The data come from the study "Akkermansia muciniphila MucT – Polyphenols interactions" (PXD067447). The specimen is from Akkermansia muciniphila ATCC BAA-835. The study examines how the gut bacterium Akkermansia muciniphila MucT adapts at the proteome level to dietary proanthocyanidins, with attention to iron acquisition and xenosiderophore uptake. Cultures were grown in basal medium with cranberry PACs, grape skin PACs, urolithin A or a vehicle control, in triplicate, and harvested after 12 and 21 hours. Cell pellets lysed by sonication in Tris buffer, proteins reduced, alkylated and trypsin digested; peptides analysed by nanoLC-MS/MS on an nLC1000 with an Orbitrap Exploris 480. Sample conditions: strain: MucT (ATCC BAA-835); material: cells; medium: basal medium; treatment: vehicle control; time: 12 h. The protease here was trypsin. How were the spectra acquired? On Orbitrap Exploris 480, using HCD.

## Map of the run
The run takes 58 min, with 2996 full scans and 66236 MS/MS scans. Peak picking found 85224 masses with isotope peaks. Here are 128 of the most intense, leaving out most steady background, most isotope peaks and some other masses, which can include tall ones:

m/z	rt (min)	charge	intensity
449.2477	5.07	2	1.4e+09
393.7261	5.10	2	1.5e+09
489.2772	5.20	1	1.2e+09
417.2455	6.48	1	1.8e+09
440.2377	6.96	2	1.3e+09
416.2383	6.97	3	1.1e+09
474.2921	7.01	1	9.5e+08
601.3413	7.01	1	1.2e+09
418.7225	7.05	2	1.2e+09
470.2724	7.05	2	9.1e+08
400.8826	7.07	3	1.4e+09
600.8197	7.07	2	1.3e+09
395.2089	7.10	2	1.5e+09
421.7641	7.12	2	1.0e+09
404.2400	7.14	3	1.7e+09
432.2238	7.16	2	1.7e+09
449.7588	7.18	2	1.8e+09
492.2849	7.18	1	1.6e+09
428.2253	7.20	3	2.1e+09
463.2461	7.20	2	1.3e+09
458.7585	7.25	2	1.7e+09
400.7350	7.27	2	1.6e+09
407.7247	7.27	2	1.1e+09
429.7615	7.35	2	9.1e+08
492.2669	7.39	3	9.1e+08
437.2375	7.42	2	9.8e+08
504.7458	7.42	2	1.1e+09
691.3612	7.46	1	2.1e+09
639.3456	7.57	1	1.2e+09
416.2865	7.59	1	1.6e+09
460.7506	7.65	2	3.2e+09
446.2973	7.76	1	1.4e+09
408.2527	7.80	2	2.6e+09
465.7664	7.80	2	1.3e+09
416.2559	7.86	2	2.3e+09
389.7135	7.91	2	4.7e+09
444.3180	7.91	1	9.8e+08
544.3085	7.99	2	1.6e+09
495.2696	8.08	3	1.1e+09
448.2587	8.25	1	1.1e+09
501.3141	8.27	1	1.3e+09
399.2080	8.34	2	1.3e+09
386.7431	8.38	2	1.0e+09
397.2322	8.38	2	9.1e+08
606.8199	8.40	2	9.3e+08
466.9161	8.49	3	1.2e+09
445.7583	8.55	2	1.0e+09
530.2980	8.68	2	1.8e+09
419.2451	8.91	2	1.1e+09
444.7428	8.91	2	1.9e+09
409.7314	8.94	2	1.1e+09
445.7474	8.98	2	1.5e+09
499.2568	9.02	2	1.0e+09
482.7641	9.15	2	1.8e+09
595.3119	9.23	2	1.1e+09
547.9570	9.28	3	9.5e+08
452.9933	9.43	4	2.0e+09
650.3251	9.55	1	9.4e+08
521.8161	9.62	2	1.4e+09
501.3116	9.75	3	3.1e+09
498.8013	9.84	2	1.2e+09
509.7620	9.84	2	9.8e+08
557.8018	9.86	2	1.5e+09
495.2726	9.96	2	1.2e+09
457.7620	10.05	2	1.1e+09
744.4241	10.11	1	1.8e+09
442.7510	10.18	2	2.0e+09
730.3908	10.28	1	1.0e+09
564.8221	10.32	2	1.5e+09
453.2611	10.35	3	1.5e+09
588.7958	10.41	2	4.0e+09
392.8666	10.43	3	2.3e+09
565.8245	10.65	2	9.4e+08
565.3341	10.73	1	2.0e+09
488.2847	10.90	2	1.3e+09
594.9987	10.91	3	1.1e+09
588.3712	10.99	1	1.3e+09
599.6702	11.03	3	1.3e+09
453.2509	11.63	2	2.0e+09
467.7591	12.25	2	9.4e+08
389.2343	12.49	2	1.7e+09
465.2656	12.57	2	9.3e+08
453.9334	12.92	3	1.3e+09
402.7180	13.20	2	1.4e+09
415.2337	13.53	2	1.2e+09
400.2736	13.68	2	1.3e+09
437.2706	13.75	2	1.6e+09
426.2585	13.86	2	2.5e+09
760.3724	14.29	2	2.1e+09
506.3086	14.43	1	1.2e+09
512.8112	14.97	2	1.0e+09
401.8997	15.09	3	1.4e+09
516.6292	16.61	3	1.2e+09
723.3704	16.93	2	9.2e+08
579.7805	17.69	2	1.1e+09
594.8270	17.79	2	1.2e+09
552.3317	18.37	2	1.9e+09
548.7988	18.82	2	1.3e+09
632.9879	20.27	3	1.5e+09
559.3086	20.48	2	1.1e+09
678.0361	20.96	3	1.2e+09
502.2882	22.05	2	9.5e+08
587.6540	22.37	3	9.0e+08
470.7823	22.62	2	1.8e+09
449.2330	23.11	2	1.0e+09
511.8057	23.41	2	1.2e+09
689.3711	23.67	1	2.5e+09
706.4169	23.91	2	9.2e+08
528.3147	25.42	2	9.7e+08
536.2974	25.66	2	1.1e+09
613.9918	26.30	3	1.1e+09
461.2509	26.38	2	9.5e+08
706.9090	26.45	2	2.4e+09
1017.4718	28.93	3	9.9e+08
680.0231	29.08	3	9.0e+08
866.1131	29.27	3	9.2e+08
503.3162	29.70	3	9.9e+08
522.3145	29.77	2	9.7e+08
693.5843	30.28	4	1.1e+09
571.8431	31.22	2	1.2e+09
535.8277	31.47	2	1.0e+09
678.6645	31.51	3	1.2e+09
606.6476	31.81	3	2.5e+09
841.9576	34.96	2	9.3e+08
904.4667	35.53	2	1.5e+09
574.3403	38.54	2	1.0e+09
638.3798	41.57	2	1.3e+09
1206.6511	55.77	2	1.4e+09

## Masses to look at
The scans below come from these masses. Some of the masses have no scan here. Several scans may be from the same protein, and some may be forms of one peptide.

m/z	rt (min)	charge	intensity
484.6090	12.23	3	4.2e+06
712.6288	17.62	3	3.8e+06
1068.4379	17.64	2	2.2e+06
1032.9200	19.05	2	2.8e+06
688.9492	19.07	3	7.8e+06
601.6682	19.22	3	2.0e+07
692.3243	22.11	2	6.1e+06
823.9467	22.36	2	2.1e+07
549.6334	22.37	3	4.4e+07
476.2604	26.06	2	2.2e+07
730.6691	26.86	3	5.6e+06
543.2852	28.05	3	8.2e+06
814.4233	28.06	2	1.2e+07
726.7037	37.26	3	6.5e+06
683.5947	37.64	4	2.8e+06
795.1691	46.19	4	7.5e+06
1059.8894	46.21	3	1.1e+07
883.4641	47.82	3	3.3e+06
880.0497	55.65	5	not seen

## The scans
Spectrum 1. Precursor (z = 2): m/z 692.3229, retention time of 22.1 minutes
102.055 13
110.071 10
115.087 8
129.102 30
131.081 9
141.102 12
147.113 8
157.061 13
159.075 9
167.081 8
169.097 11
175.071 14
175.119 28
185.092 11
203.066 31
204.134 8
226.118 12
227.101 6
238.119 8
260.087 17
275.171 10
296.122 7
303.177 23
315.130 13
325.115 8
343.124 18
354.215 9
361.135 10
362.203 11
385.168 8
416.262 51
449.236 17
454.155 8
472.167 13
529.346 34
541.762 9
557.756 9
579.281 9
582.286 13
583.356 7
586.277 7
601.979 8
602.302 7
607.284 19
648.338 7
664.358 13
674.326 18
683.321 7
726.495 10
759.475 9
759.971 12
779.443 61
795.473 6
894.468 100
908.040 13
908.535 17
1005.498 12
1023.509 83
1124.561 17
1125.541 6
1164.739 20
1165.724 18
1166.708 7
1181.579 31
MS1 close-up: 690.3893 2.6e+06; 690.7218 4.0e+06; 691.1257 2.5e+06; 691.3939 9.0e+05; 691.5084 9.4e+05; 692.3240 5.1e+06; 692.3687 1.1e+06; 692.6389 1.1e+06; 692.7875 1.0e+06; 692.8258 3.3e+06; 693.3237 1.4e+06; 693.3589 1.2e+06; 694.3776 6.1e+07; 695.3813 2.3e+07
Proposed sequence: SDGTEDSYILQR - almost certain, 99%
Protein: Aminoglycoside phosphotransferase (Amuc_0729, B2UQ31)
Fragment annotation:
175.12: y1
303.18: y2
416.26: y3
529.35: y4
779.44: y6
894.47: y7
1023.51: y8
1124.56: y9
1181.58: y10
203.07: b2
260.09: b3
361.14: b4
1005.50: y8-H2O
582.29: y10-H2O 2+
343.12: b4-H2O
472.17: b5-H2O
175.07: a2
683.32: precursor-H2O 2+
131.08: internal GT-CO
159.08: internal GT
102.06: immonium E

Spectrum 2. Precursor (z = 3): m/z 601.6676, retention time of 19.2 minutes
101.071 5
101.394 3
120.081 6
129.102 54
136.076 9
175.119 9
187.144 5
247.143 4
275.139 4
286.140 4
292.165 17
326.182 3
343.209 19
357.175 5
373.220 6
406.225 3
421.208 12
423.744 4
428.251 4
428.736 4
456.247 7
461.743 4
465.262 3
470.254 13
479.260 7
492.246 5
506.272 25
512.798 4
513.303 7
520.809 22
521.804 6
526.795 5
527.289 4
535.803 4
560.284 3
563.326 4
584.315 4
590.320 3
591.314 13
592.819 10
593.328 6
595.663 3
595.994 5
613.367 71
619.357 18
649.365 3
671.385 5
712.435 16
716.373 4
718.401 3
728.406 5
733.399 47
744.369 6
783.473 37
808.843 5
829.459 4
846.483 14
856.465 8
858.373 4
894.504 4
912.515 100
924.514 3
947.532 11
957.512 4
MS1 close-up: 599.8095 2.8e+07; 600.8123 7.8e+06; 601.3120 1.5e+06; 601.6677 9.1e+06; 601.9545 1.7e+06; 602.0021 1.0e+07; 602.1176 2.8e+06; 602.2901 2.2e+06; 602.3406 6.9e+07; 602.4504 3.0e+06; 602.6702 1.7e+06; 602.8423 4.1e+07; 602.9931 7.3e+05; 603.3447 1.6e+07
Proposed sequence: RLKDSAGQTLNLYPAR - almost certain, 99%
Protein: Aminoglycoside phosphotransferase (Amuc_0729, B2UQ31)
Fragment annotation:
175.12: y1
343.21: y3
506.27: y4
619.36: y5
733.40: y6
846.48: y7
423.74: y7 2+
947.53: y8
671.39: b6
728.41: b7
856.47: b8
428.74: b8 2+
957.51: b9
479.26: b9 2+
535.80: b10 2+
592.82: b11 2+
649.37: b12 2+
326.18: y3-NH3
716.37: y6-NH3
829.46: y7-NH3
465.26: y8-H2O 2+
593.33: y11-H2O 2+
292.17: b5-NH3 2+
470.25: b9-H2O 2+
526.80: b10-H2O 2+
527.29: b10-NH3 2+
584.32: b11-NH3 2+
595.66: precursor-H2O 3+
595.99: precursor-NH3 3+
101.07: immonium Q
136.08: immonium Y
Probable co-eluting peptide: YKEAVPVLER (2+, m/z 602.34): b3 421.21, b4 492.25, b5 591.31, y5 613.37, y6 712.44, y7 783.47, y8 912.52

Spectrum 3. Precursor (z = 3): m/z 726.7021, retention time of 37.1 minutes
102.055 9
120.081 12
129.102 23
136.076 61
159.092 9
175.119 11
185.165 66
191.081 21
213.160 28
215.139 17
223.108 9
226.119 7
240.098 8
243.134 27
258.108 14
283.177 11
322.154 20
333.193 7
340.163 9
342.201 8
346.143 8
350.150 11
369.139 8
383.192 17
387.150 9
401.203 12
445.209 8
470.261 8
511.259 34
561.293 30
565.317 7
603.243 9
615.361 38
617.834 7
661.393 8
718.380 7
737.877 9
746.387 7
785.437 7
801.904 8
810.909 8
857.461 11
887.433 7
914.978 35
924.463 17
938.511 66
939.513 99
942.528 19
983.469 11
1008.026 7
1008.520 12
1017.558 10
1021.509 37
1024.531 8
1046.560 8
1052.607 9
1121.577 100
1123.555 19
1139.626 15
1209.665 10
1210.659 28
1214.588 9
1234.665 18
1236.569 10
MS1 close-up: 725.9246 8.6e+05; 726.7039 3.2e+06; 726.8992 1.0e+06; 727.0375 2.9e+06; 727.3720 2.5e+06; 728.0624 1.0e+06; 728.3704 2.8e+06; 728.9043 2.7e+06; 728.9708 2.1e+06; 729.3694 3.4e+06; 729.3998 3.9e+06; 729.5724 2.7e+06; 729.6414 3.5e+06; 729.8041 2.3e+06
Proposed sequence: LVECIEQELPAMEQYVKR - almost certain, 99%
Protein: Aminoglycoside phosphotransferase (Amuc_0729, B2UQ31)
Fragment annotation:
175.12: y1
283.18: y4 2+
1024.53: y8
1121.58: y9
561.29: y9 2+
1234.67: y10
617.83: y10 2+
746.39: y12 2+
810.91: y13 2+
983.47: y16 2+
213.16: b2
342.20: b3
445.21: b4
737.88: y12-NH3 2+
801.90: y13-H2O 2+
185.17: a2
346.14: internal ECI
369.14: internal EQE-H2O
387.15: internal EQE
102.06: immonium E
136.08: immonium Y

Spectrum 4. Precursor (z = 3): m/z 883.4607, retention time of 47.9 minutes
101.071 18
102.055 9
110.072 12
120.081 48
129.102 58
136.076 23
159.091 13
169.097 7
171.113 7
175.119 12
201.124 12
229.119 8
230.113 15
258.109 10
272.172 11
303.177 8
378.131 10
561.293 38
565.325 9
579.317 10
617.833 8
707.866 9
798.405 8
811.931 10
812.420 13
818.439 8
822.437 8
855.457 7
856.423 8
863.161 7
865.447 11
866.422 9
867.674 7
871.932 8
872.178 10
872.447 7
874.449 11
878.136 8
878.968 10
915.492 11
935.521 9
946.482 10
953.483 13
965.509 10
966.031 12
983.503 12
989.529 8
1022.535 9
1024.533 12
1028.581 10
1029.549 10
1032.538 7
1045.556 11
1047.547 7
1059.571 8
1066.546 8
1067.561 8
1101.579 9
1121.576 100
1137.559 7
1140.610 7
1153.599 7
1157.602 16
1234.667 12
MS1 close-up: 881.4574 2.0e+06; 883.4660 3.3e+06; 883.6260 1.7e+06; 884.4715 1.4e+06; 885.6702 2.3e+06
Compared with scan 3, this peptide measures about 470.28 Da heavier. The peaks in common include that scan's y1, y8, y9, y9 2+, y10 and y10 2+. Shifted by that mass: that scan's b4 to 915.49 (b8 here).
Proposed sequence: TQLKLVECIEQELPAMEQYVKR - highly likely, 90%
Protein: Aminoglycoside phosphotransferase (Amuc_0729, B2UQ31)
Fragment annotation:
175.12: y1
822.44: y6
953.48: y7
1024.53: y8
1121.58: y9
561.29: y9 2+
1234.67: y10
617.83: y10 2+
1153.60: y19 2+
230.11: b2
915.49: b8
1028.58: b9
1157.60: b10
579.32: b10 2+
707.87: b12 2+
1140.61: b10-NH3
101.07: immonium Q
102.06: immonium E
136.08: immonium Y

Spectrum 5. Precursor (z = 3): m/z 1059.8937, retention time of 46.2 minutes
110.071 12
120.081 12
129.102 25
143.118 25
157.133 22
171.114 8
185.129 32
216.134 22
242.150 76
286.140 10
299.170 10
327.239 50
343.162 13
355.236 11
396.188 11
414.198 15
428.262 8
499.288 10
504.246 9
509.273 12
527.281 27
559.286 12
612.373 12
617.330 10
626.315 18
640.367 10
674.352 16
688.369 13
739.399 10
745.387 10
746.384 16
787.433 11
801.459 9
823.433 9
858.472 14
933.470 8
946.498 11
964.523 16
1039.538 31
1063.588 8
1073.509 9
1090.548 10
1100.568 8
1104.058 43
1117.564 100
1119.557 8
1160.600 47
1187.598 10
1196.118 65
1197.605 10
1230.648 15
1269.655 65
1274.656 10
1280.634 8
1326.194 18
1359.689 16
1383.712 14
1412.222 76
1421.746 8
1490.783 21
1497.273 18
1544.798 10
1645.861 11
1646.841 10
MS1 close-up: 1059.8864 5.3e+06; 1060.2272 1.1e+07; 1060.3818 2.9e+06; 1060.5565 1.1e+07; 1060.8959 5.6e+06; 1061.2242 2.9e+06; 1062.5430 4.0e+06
Proposed sequence: IAGIGDLFAIEGEFVTGKEIPSGHINTTYK - almost certain, 99%
Protein: Aminoglycoside phosphotransferase (Amuc_0729, B2UQ31)
Fragment annotation:
626.32: y5
739.40: y6
933.47: y8
1117.56: y10
559.29: y10 2+
1230.65: y11
1359.69: y12
1544.80: y14
1645.86: y15
823.43: y15 2+
946.50: y17 2+
1039.54: y19 2+
1104.06: y20 2+
1160.60: y21 2+
1196.12: y22 2+
1269.66: y23 2+
1326.19: y24 2+
1383.71: y25 2+
1412.22: y26 2+
1497.27: y28 2+
185.13: b2
242.15: b3
355.24: b4
527.28: b6
640.37: b7
787.43: b8
858.47: b9
129.10: y1-H2O
1187.60: y22-NH3 2+
509.27: b6-H2O
157.13: a2
327.24: a4
499.29: a6
612.37: a7
143.12: internal GI-CO
171.11: internal GI
286.14: internal IGD
299.17: internal AGIG
343.16: internal GIGD
110.07: immonium H
120.08: immonium F

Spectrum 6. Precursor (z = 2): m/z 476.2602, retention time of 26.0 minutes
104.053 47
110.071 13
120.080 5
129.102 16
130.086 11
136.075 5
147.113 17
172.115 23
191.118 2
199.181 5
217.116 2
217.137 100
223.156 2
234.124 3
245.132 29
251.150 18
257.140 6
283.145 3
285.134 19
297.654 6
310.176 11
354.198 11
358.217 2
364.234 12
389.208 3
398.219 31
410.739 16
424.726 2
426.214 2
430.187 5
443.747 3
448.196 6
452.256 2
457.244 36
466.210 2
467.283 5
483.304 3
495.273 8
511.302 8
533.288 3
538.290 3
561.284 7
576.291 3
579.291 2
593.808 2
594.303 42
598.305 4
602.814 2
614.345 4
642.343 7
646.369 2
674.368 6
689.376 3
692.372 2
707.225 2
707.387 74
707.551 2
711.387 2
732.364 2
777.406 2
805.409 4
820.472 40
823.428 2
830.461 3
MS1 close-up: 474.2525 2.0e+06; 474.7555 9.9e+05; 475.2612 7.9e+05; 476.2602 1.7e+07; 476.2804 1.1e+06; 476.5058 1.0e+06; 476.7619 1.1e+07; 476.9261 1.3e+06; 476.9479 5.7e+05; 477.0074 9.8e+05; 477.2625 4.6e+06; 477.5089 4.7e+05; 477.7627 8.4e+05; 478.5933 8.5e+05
Proposed sequence: MLLHFYK - almost certain, 99%
Protein: Diaminopimelate epimerase (dapF, B2ULA2)
Fragment annotation:
147.11: y1
310.18: y2
457.24: y3
594.30: y4
297.65: y4 2+
707.39: y5
354.20: y5 2+
820.47: y6
410.74: y6 2+
245.13: b2
358.22: b3
495.27: b4
642.34: b5
805.41: b6
129.10: y1-H2O
130.09: y1-NH3
576.29: y4-H2O
217.14: a2
467.28: a4
614.35: a5
223.16: internal LH-CO
251.15: internal LH
257.14: internal HF-CO
285.13: internal HF
364.23: internal LLH
398.22: internal LHF
448.20: internal HFY
511.30: internal LLHF
561.28: internal LHFY
104.05: immonium M
110.07: immonium H
120.08: immonium F
136.08: immonium Y

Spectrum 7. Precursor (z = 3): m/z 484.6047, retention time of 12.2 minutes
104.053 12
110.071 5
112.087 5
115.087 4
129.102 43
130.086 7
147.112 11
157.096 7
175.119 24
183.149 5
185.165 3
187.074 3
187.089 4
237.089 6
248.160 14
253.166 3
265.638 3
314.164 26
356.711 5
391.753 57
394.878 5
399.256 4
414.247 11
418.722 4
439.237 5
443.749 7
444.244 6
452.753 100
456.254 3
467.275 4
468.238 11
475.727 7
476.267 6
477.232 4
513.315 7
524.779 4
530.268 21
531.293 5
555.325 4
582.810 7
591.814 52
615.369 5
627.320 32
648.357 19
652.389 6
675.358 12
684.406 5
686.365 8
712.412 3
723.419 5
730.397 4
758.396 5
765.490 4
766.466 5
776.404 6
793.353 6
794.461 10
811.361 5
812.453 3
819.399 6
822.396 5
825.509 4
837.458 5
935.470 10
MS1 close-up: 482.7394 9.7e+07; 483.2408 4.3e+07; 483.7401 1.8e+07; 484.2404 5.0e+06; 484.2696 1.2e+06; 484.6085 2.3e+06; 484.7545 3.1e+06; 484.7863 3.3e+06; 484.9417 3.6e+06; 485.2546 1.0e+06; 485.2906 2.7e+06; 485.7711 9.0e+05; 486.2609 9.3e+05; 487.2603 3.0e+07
Proposed sequence: GVLPTRITHNDTK - highly likely, 90%
Protein: Aminoglycoside phosphotransferase (Amuc_0729, B2UQ31)
Fragment annotation:
147.11: y1
248.16: y2
477.23: y4
591.81: y10 2+
394.88: y10 3+
648.36: y11 2+
157.10: b2
130.09: y1-NH3
582.81: y10-H2O 2+
129.10: a2
110.07: immonium H
112.09: immonium R-NH3
Probable co-eluting peptide: GEIRVPAAR (2+, m/z 484.79): y1 175.12, y4 414.25, b4 456.25, y5 513.32, b5 555.33, b7 723.42

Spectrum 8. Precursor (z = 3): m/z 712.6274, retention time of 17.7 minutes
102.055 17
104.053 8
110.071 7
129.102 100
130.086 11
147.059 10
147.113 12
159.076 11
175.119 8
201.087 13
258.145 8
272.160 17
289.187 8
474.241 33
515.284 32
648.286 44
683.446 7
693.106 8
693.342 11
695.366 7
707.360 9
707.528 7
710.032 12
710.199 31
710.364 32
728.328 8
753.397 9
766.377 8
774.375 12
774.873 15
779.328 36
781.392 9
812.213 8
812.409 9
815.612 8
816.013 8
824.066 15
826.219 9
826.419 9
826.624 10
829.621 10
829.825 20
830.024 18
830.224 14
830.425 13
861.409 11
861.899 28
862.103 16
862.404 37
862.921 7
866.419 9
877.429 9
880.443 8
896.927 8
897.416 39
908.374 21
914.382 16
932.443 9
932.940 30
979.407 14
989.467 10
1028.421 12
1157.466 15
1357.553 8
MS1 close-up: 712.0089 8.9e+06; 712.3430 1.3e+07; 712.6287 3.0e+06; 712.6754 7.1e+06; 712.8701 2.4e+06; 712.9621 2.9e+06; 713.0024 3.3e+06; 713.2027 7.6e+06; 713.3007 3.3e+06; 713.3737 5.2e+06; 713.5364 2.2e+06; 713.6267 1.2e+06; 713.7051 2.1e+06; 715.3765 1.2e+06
Proposed sequence: MRYYNADGGEAEMC(pam)GNGAR - highly likely, 90%
Protein: Diaminopimelate epimerase (dapF, B2ULA2)
Fragment annotation:
175.12: y1
474.24: y5
648.29: y6
779.33: y7
908.37: y8
979.41: y9
914.38: b7
1028.42: b9
1157.47: b10
1357.55: b12
102.06: immonium E
104.05: immonium M

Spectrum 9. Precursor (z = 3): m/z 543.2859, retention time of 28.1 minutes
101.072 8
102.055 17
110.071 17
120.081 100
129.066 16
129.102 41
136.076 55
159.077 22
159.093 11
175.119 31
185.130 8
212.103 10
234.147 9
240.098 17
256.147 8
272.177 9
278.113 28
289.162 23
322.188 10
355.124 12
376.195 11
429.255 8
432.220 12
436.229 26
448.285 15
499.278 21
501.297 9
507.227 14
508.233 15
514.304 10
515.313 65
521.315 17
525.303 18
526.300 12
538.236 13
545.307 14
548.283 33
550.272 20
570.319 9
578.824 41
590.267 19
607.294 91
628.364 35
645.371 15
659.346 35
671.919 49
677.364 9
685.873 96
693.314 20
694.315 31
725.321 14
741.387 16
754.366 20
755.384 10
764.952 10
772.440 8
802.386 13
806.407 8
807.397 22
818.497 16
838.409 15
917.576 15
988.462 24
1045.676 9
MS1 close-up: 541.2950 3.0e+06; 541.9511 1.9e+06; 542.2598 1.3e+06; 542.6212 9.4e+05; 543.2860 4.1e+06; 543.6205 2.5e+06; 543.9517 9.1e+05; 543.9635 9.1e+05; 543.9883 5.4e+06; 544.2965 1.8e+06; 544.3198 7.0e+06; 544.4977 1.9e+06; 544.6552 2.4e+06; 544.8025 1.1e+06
Proposed sequence: EQDVDRLLNLQER - almost certain, 99%
Protein: Aminoglycoside phosphotransferase (Amuc_0729, B2UQ31)
Fragment annotation:
175.12: y1
432.22: y3
545.31: y4
659.35: y5
772.44: y6
521.32: y8 2+
578.82: y9 2+
628.36: y10 2+
685.87: y11 2+
570.32: y9-NH3 2+
677.36: y11-NH3 2+
741.39: y12-NH3 2+
240.10: b2-H2O
355.12: b3-H2O
725.32: b6-H2O
838.41: b7-H2O
102.06: a1
101.07: immonium Q

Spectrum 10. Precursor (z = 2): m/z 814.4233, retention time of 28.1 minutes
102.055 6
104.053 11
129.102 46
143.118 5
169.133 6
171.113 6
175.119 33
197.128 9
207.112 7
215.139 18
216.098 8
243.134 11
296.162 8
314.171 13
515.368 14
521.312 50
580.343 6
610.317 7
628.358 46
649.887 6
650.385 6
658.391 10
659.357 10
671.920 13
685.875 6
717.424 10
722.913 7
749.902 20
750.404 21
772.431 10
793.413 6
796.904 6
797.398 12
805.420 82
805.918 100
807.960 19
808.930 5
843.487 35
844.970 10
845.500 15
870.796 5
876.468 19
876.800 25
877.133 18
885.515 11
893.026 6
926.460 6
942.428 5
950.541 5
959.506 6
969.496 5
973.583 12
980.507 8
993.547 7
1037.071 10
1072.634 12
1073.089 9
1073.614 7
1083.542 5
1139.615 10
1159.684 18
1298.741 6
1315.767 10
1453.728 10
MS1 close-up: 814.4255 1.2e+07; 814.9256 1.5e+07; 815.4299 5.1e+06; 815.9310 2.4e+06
The same neutral mass as scan 9, at another charge and at about the same time. Recurring here: scan 9's y1, y6, y8 2+, y10 2+ and y11 2+.
Proposed sequence: EQDVDRLLNLQER - almost certain, 99%
Protein: Aminoglycoside phosphotransferase (Amuc_0729, B2UQ31)
Fragment annotation:
175.12: y1
772.43: y6
885.52: y7
521.31: y8 2+
628.36: y10 2+
685.88: y11 2+
749.90: y12 2+
969.50: b8
1083.54: b9
1453.73: b12
1139.62: y9-NH3
102.06: a1
805.42: precursor-H2O 2+
750.40: y12 2+ 13C
805.92: precursor-H2O 2+ 13C
Probable co-eluting peptide: EIAVNTPPSAMASSNVAGLEGVSVQKSDKIVR (4+, m/z 814.43): b2 243.13, b3 314.17, y4 515.37, y6 717.42, y8 973.58, b10 980.51, y10 1159.68, y12 1315.77

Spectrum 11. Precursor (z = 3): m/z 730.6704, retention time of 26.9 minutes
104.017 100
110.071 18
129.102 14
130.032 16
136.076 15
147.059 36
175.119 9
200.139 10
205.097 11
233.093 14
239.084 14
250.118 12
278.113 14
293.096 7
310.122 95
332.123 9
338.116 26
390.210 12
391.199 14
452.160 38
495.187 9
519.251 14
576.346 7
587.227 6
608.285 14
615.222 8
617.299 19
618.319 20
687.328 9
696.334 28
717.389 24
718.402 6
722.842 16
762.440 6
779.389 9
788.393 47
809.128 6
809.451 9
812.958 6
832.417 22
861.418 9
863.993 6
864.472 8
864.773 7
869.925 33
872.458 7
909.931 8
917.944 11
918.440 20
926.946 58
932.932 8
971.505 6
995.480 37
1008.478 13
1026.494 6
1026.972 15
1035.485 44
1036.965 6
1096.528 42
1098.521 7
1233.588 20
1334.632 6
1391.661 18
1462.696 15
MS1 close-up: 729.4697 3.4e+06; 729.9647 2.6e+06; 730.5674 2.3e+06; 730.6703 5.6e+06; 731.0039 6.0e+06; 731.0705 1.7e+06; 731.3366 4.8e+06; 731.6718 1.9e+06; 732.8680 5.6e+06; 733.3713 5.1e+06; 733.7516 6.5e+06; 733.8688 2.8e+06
Proposed sequence: C(pam)YNYLAGTHTYDVVENTR - highly likely, 90%
Protein: Aminoglycoside phosphotransferase (Amuc_0729, B2UQ31)
Fragment annotation:
175.12: y1
390.21: y3
519.25: y4
618.32: y5
717.39: y6
832.42: y7
995.48: y8
1096.53: y9
1233.59: y10
617.30: y10 2+
1334.63: y11
1391.66: y12
696.33: y12 2+
1462.70: y13
788.39: y14 2+
869.93: y15 2+
926.95: y16 2+
1008.48: y17 2+
338.12: b2
452.16: b3
615.22: b4
687.33: y12-H2O 2+
722.84: y13-H2O 2+
779.39: y14-H2O 2+
861.42: y15-NH3 2+
917.94: y16-H2O 2+
918.44: y16-NH3 2+
147.06: a1
310.12: a2
587.23: a4
250.12: internal YN-CO
278.11: internal YN
391.20: internal NYL
110.07: immonium H
136.08: immonium Y

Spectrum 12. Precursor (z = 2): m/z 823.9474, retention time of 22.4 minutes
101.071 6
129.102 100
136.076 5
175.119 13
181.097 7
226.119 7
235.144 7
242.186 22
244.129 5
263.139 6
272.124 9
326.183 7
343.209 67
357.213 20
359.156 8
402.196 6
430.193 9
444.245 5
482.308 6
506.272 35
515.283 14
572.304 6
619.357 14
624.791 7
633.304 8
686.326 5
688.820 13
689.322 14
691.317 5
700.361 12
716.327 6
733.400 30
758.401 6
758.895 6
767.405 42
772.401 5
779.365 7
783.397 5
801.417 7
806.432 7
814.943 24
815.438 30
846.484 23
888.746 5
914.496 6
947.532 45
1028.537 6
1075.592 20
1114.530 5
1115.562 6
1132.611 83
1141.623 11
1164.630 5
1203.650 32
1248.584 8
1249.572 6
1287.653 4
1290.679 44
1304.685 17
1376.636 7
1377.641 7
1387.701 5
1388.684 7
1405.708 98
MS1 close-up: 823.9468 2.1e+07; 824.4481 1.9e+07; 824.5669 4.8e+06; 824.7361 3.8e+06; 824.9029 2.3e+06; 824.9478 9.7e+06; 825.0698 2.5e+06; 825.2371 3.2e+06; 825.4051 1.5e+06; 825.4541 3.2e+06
Relative to scan 2, the neutral mass is about 156.10 Da lighter. Shared peaks include that scan's y1, y3, y4, y5, y6, y7 and y8. Moved by the same mass: scan 2's b6 to 515.28 (b5 here), b7 to 572.30 (b6 here), b8 to 700.36 (b7 here), b9 to 801.42 (b8 here).
Proposed sequence: LKDSAGQTLNLYPAR - almost certain, 99%
Protein: Aminoglycoside phosphotransferase (Amuc_0729, B2UQ31)
Fragment annotation:
175.12: y1
343.21: y3
506.27: y4
619.36: y5
733.40: y6
846.48: y7
947.53: y8
1075.59: y9
1132.61: y10
1203.65: y11
1290.68: y12
1405.71: y13
767.41: y14 2+
242.19: b2
357.21: b3
444.25: b4
515.28: b5
572.30: b6
700.36: b7
801.42: b8
914.50: b9
1028.54: b10
1141.62: b11
1304.69: b12
326.18: y3-NH3
1387.70: y13-H2O
1388.68: y13-NH3
758.40: y14-H2O 2+
758.90: y14-NH3 2+
783.40: b8-H2O
1287.65: b12-NH3
814.94: precursor-H2O 2+
815.44: precursor-NH3 2+
244.13: internal KD
402.20: internal KDSA
101.07: immonium Q
136.08: immonium Y

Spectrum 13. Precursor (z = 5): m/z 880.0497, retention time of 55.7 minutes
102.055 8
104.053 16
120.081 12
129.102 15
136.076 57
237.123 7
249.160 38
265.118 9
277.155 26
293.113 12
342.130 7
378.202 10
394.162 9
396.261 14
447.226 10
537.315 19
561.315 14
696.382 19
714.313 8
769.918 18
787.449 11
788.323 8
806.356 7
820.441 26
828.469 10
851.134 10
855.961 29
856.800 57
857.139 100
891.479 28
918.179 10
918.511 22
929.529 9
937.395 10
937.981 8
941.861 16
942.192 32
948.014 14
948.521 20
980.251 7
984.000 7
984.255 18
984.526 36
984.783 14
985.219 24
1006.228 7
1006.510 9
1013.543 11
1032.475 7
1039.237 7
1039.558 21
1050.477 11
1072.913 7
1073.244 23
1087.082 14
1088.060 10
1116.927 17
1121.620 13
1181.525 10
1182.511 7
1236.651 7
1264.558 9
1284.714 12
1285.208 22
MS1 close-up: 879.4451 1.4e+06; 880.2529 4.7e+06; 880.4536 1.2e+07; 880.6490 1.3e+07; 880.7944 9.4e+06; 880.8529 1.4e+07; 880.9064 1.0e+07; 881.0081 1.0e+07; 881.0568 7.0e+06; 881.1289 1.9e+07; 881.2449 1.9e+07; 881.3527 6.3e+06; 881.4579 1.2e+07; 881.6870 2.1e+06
Proposed sequence: unassigned

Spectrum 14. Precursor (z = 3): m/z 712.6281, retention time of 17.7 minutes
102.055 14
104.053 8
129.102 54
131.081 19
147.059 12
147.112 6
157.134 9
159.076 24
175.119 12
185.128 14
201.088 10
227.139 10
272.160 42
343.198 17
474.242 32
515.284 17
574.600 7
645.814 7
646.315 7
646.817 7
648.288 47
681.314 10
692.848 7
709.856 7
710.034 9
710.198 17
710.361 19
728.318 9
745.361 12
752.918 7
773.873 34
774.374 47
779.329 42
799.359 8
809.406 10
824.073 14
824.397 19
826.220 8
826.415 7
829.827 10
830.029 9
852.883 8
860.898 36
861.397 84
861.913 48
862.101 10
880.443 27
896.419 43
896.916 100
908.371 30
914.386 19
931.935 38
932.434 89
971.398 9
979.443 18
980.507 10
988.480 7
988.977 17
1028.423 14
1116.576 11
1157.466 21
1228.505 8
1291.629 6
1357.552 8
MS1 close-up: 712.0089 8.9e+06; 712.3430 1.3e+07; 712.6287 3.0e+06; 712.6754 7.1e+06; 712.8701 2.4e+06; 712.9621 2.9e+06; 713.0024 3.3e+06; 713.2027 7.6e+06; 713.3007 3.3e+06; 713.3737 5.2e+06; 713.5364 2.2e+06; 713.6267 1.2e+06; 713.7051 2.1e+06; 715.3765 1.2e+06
The same precursor as scan 8 and at about the same time. The peaks in common include that scan's b9, b10, b12, y1, y5, y6, y7 and y8.
Proposed sequence: MRYYNADGGEAEMC(pam)GNGAR - highly likely, 90%
Protein: Diaminopimelate epimerase (dapF, B2ULA2)
Fragment annotation:
175.12: y1
474.24: y5
648.29: y6
779.33: y7
908.37: y8
728.32: b5
799.36: b6
914.39: b7
971.40: b8
1028.42: b9
1157.47: b10
1228.51: b11
1357.55: b12
102.06: immonium E
104.05: immonium M

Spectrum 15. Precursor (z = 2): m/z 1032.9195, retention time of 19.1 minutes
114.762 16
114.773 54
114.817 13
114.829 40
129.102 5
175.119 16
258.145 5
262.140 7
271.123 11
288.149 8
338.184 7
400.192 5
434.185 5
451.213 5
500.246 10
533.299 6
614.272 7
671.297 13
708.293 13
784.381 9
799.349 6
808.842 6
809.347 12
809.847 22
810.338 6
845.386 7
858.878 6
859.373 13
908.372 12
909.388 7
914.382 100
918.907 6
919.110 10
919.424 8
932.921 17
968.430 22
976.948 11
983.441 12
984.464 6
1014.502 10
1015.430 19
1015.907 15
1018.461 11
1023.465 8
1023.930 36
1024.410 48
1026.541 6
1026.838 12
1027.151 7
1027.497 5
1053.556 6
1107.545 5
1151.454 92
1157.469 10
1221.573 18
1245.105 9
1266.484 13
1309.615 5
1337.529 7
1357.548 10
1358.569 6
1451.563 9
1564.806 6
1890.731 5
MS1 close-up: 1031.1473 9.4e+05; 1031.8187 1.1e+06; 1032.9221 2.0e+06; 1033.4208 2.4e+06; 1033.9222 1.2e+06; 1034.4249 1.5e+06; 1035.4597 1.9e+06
Against scan 8, the neutral mass is about 71.04 Da lighter. Shared peaks include that scan's b7, b10, b12 and y1. Shifted by that mass: that scan's y7 to 708.29, y9 to 908.37.
Proposed sequence: MRYYNADGGEAEMCGNGAR - almost certain, 99%
Protein: Diaminopimelate epimerase (dapF, B2ULA2)
Fragment annotation:
175.12: y1
708.29: y7
908.37: y9
1151.45: y12
1266.48: y13
1337.53: y14
1451.56: y15
288.15: b2
451.21: b3
614.27: b4
799.35: b6
914.38: b7
1157.47: b10
1357.55: b12
1890.73: b18
400.19: y4-NH3
271.12: b2-NH3
434.19: b3-NH3
1024.41: precursor-NH3 2+

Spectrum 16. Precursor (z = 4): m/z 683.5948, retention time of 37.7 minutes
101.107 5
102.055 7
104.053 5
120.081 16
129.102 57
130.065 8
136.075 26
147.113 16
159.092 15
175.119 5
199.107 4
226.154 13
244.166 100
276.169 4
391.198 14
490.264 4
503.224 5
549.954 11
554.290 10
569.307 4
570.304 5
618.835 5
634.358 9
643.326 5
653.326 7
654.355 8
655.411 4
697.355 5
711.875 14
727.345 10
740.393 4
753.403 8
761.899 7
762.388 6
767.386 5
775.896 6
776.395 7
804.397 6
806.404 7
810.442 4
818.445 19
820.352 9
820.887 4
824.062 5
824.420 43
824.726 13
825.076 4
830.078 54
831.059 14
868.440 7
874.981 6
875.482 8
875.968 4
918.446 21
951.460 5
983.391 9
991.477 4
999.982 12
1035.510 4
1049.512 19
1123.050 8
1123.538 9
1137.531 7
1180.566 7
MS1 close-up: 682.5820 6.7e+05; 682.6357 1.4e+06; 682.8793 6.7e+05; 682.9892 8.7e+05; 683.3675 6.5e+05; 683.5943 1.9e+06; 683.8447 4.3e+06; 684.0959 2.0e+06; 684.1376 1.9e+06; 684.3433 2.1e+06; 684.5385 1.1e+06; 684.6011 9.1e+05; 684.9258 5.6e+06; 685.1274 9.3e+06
Proposed sequence: KSDGTEDSYILQRINDYVFKDPK - highly likely, 90%
Protein: Aminoglycoside phosphotransferase (Amuc_0729, B2UQ31)
Fragment annotation:
147.11: y1
244.17: y2
634.36: y5
761.90: y12 2+
818.45: y13 2+
874.98: y14 2+
868.44: y22 3+
983.39: b9
918.45: b16 2+
999.98: b17 2+
1049.51: b18 2+
1123.05: b19 2+
830.08: b21 3+
129.10: y1-H2O
226.15: y2-H2O
753.40: y12-NH3 2+
199.11: b2-NH3
991.48: b17-NH3 2+
101.11: a1
276.17: internal FK
391.20: internal FKD
490.26: internal VFKD
102.06: immonium E
120.08: immonium F
136.08: immonium Y
875.48: y14 2+ 13C

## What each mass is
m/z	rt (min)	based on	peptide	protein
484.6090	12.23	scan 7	GVLPTRITHNDTK	Aminoglycoside phosphotransferase (B2UQ31)
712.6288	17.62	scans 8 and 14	MRYYNADGGEAEMC(pam)GNGAR	dapF
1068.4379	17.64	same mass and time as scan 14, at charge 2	MRYYNADGGEAEMC(pam)GNGAR	dapF
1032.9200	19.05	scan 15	MRYYNADGGEAEMCGNGAR	dapF
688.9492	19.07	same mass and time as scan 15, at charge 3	MRYYNADGGEAEMCGNGAR	dapF
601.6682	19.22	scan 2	RLKDSAGQTLNLYPAR	Aminoglycoside phosphotransferase (B2UQ31)
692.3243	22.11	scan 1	SDGTEDSYILQR	Aminoglycoside phosphotransferase (B2UQ31)
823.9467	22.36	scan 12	LKDSAGQTLNLYPAR	Aminoglycoside phosphotransferase (B2UQ31)
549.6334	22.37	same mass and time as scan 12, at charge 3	LKDSAGQTLNLYPAR	Aminoglycoside phosphotransferase (B2UQ31)
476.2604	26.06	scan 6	MLLHFYK	dapF
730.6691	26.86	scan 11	C(pam)YNYLAGTHTYDVVENTR	Aminoglycoside phosphotransferase (B2UQ31)
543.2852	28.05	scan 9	EQDVDRLLNLQER	Aminoglycoside phosphotransferase (B2UQ31)
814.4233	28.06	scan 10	EQDVDRLLNLQER	Aminoglycoside phosphotransferase (B2UQ31)
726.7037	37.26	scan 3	LVECIEQELPAMEQYVKR	Aminoglycoside phosphotransferase (B2UQ31)
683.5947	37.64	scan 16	KSDGTEDSYILQRINDYVFKDPK	Aminoglycoside phosphotransferase (B2UQ31)
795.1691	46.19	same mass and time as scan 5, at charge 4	IAGIGDLFAIEGEFVTGKEIPSGHINTTYK	Aminoglycoside phosphotransferase (B2UQ31)
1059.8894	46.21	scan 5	IAGIGDLFAIEGEFVTGKEIPSGHINTTYK	Aminoglycoside phosphotransferase (B2UQ31)
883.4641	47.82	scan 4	TQLKLVECIEQELPAMEQYVKR	Aminoglycoside phosphotransferase (B2UQ31)
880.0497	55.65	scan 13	unknown	-

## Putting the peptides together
- Scans 1, 2, 3, 4, 5, 7, 9, 10, 11, 12 and 16: 10 peptides of Aminoglycoside phosphotransferase (Amuc_0729, B2UQ31). These scans cover residues 18-47, 52-74, 94-109, 125-142, 209-234 and 356-377 of its 385 residues.
- Scans 6, 8, 14 and 15: 2 peptides of Diaminopimelate epimerase (dapF, B2ULA2). These scans cover residues 1-7 and 64-82 of its 274 residues.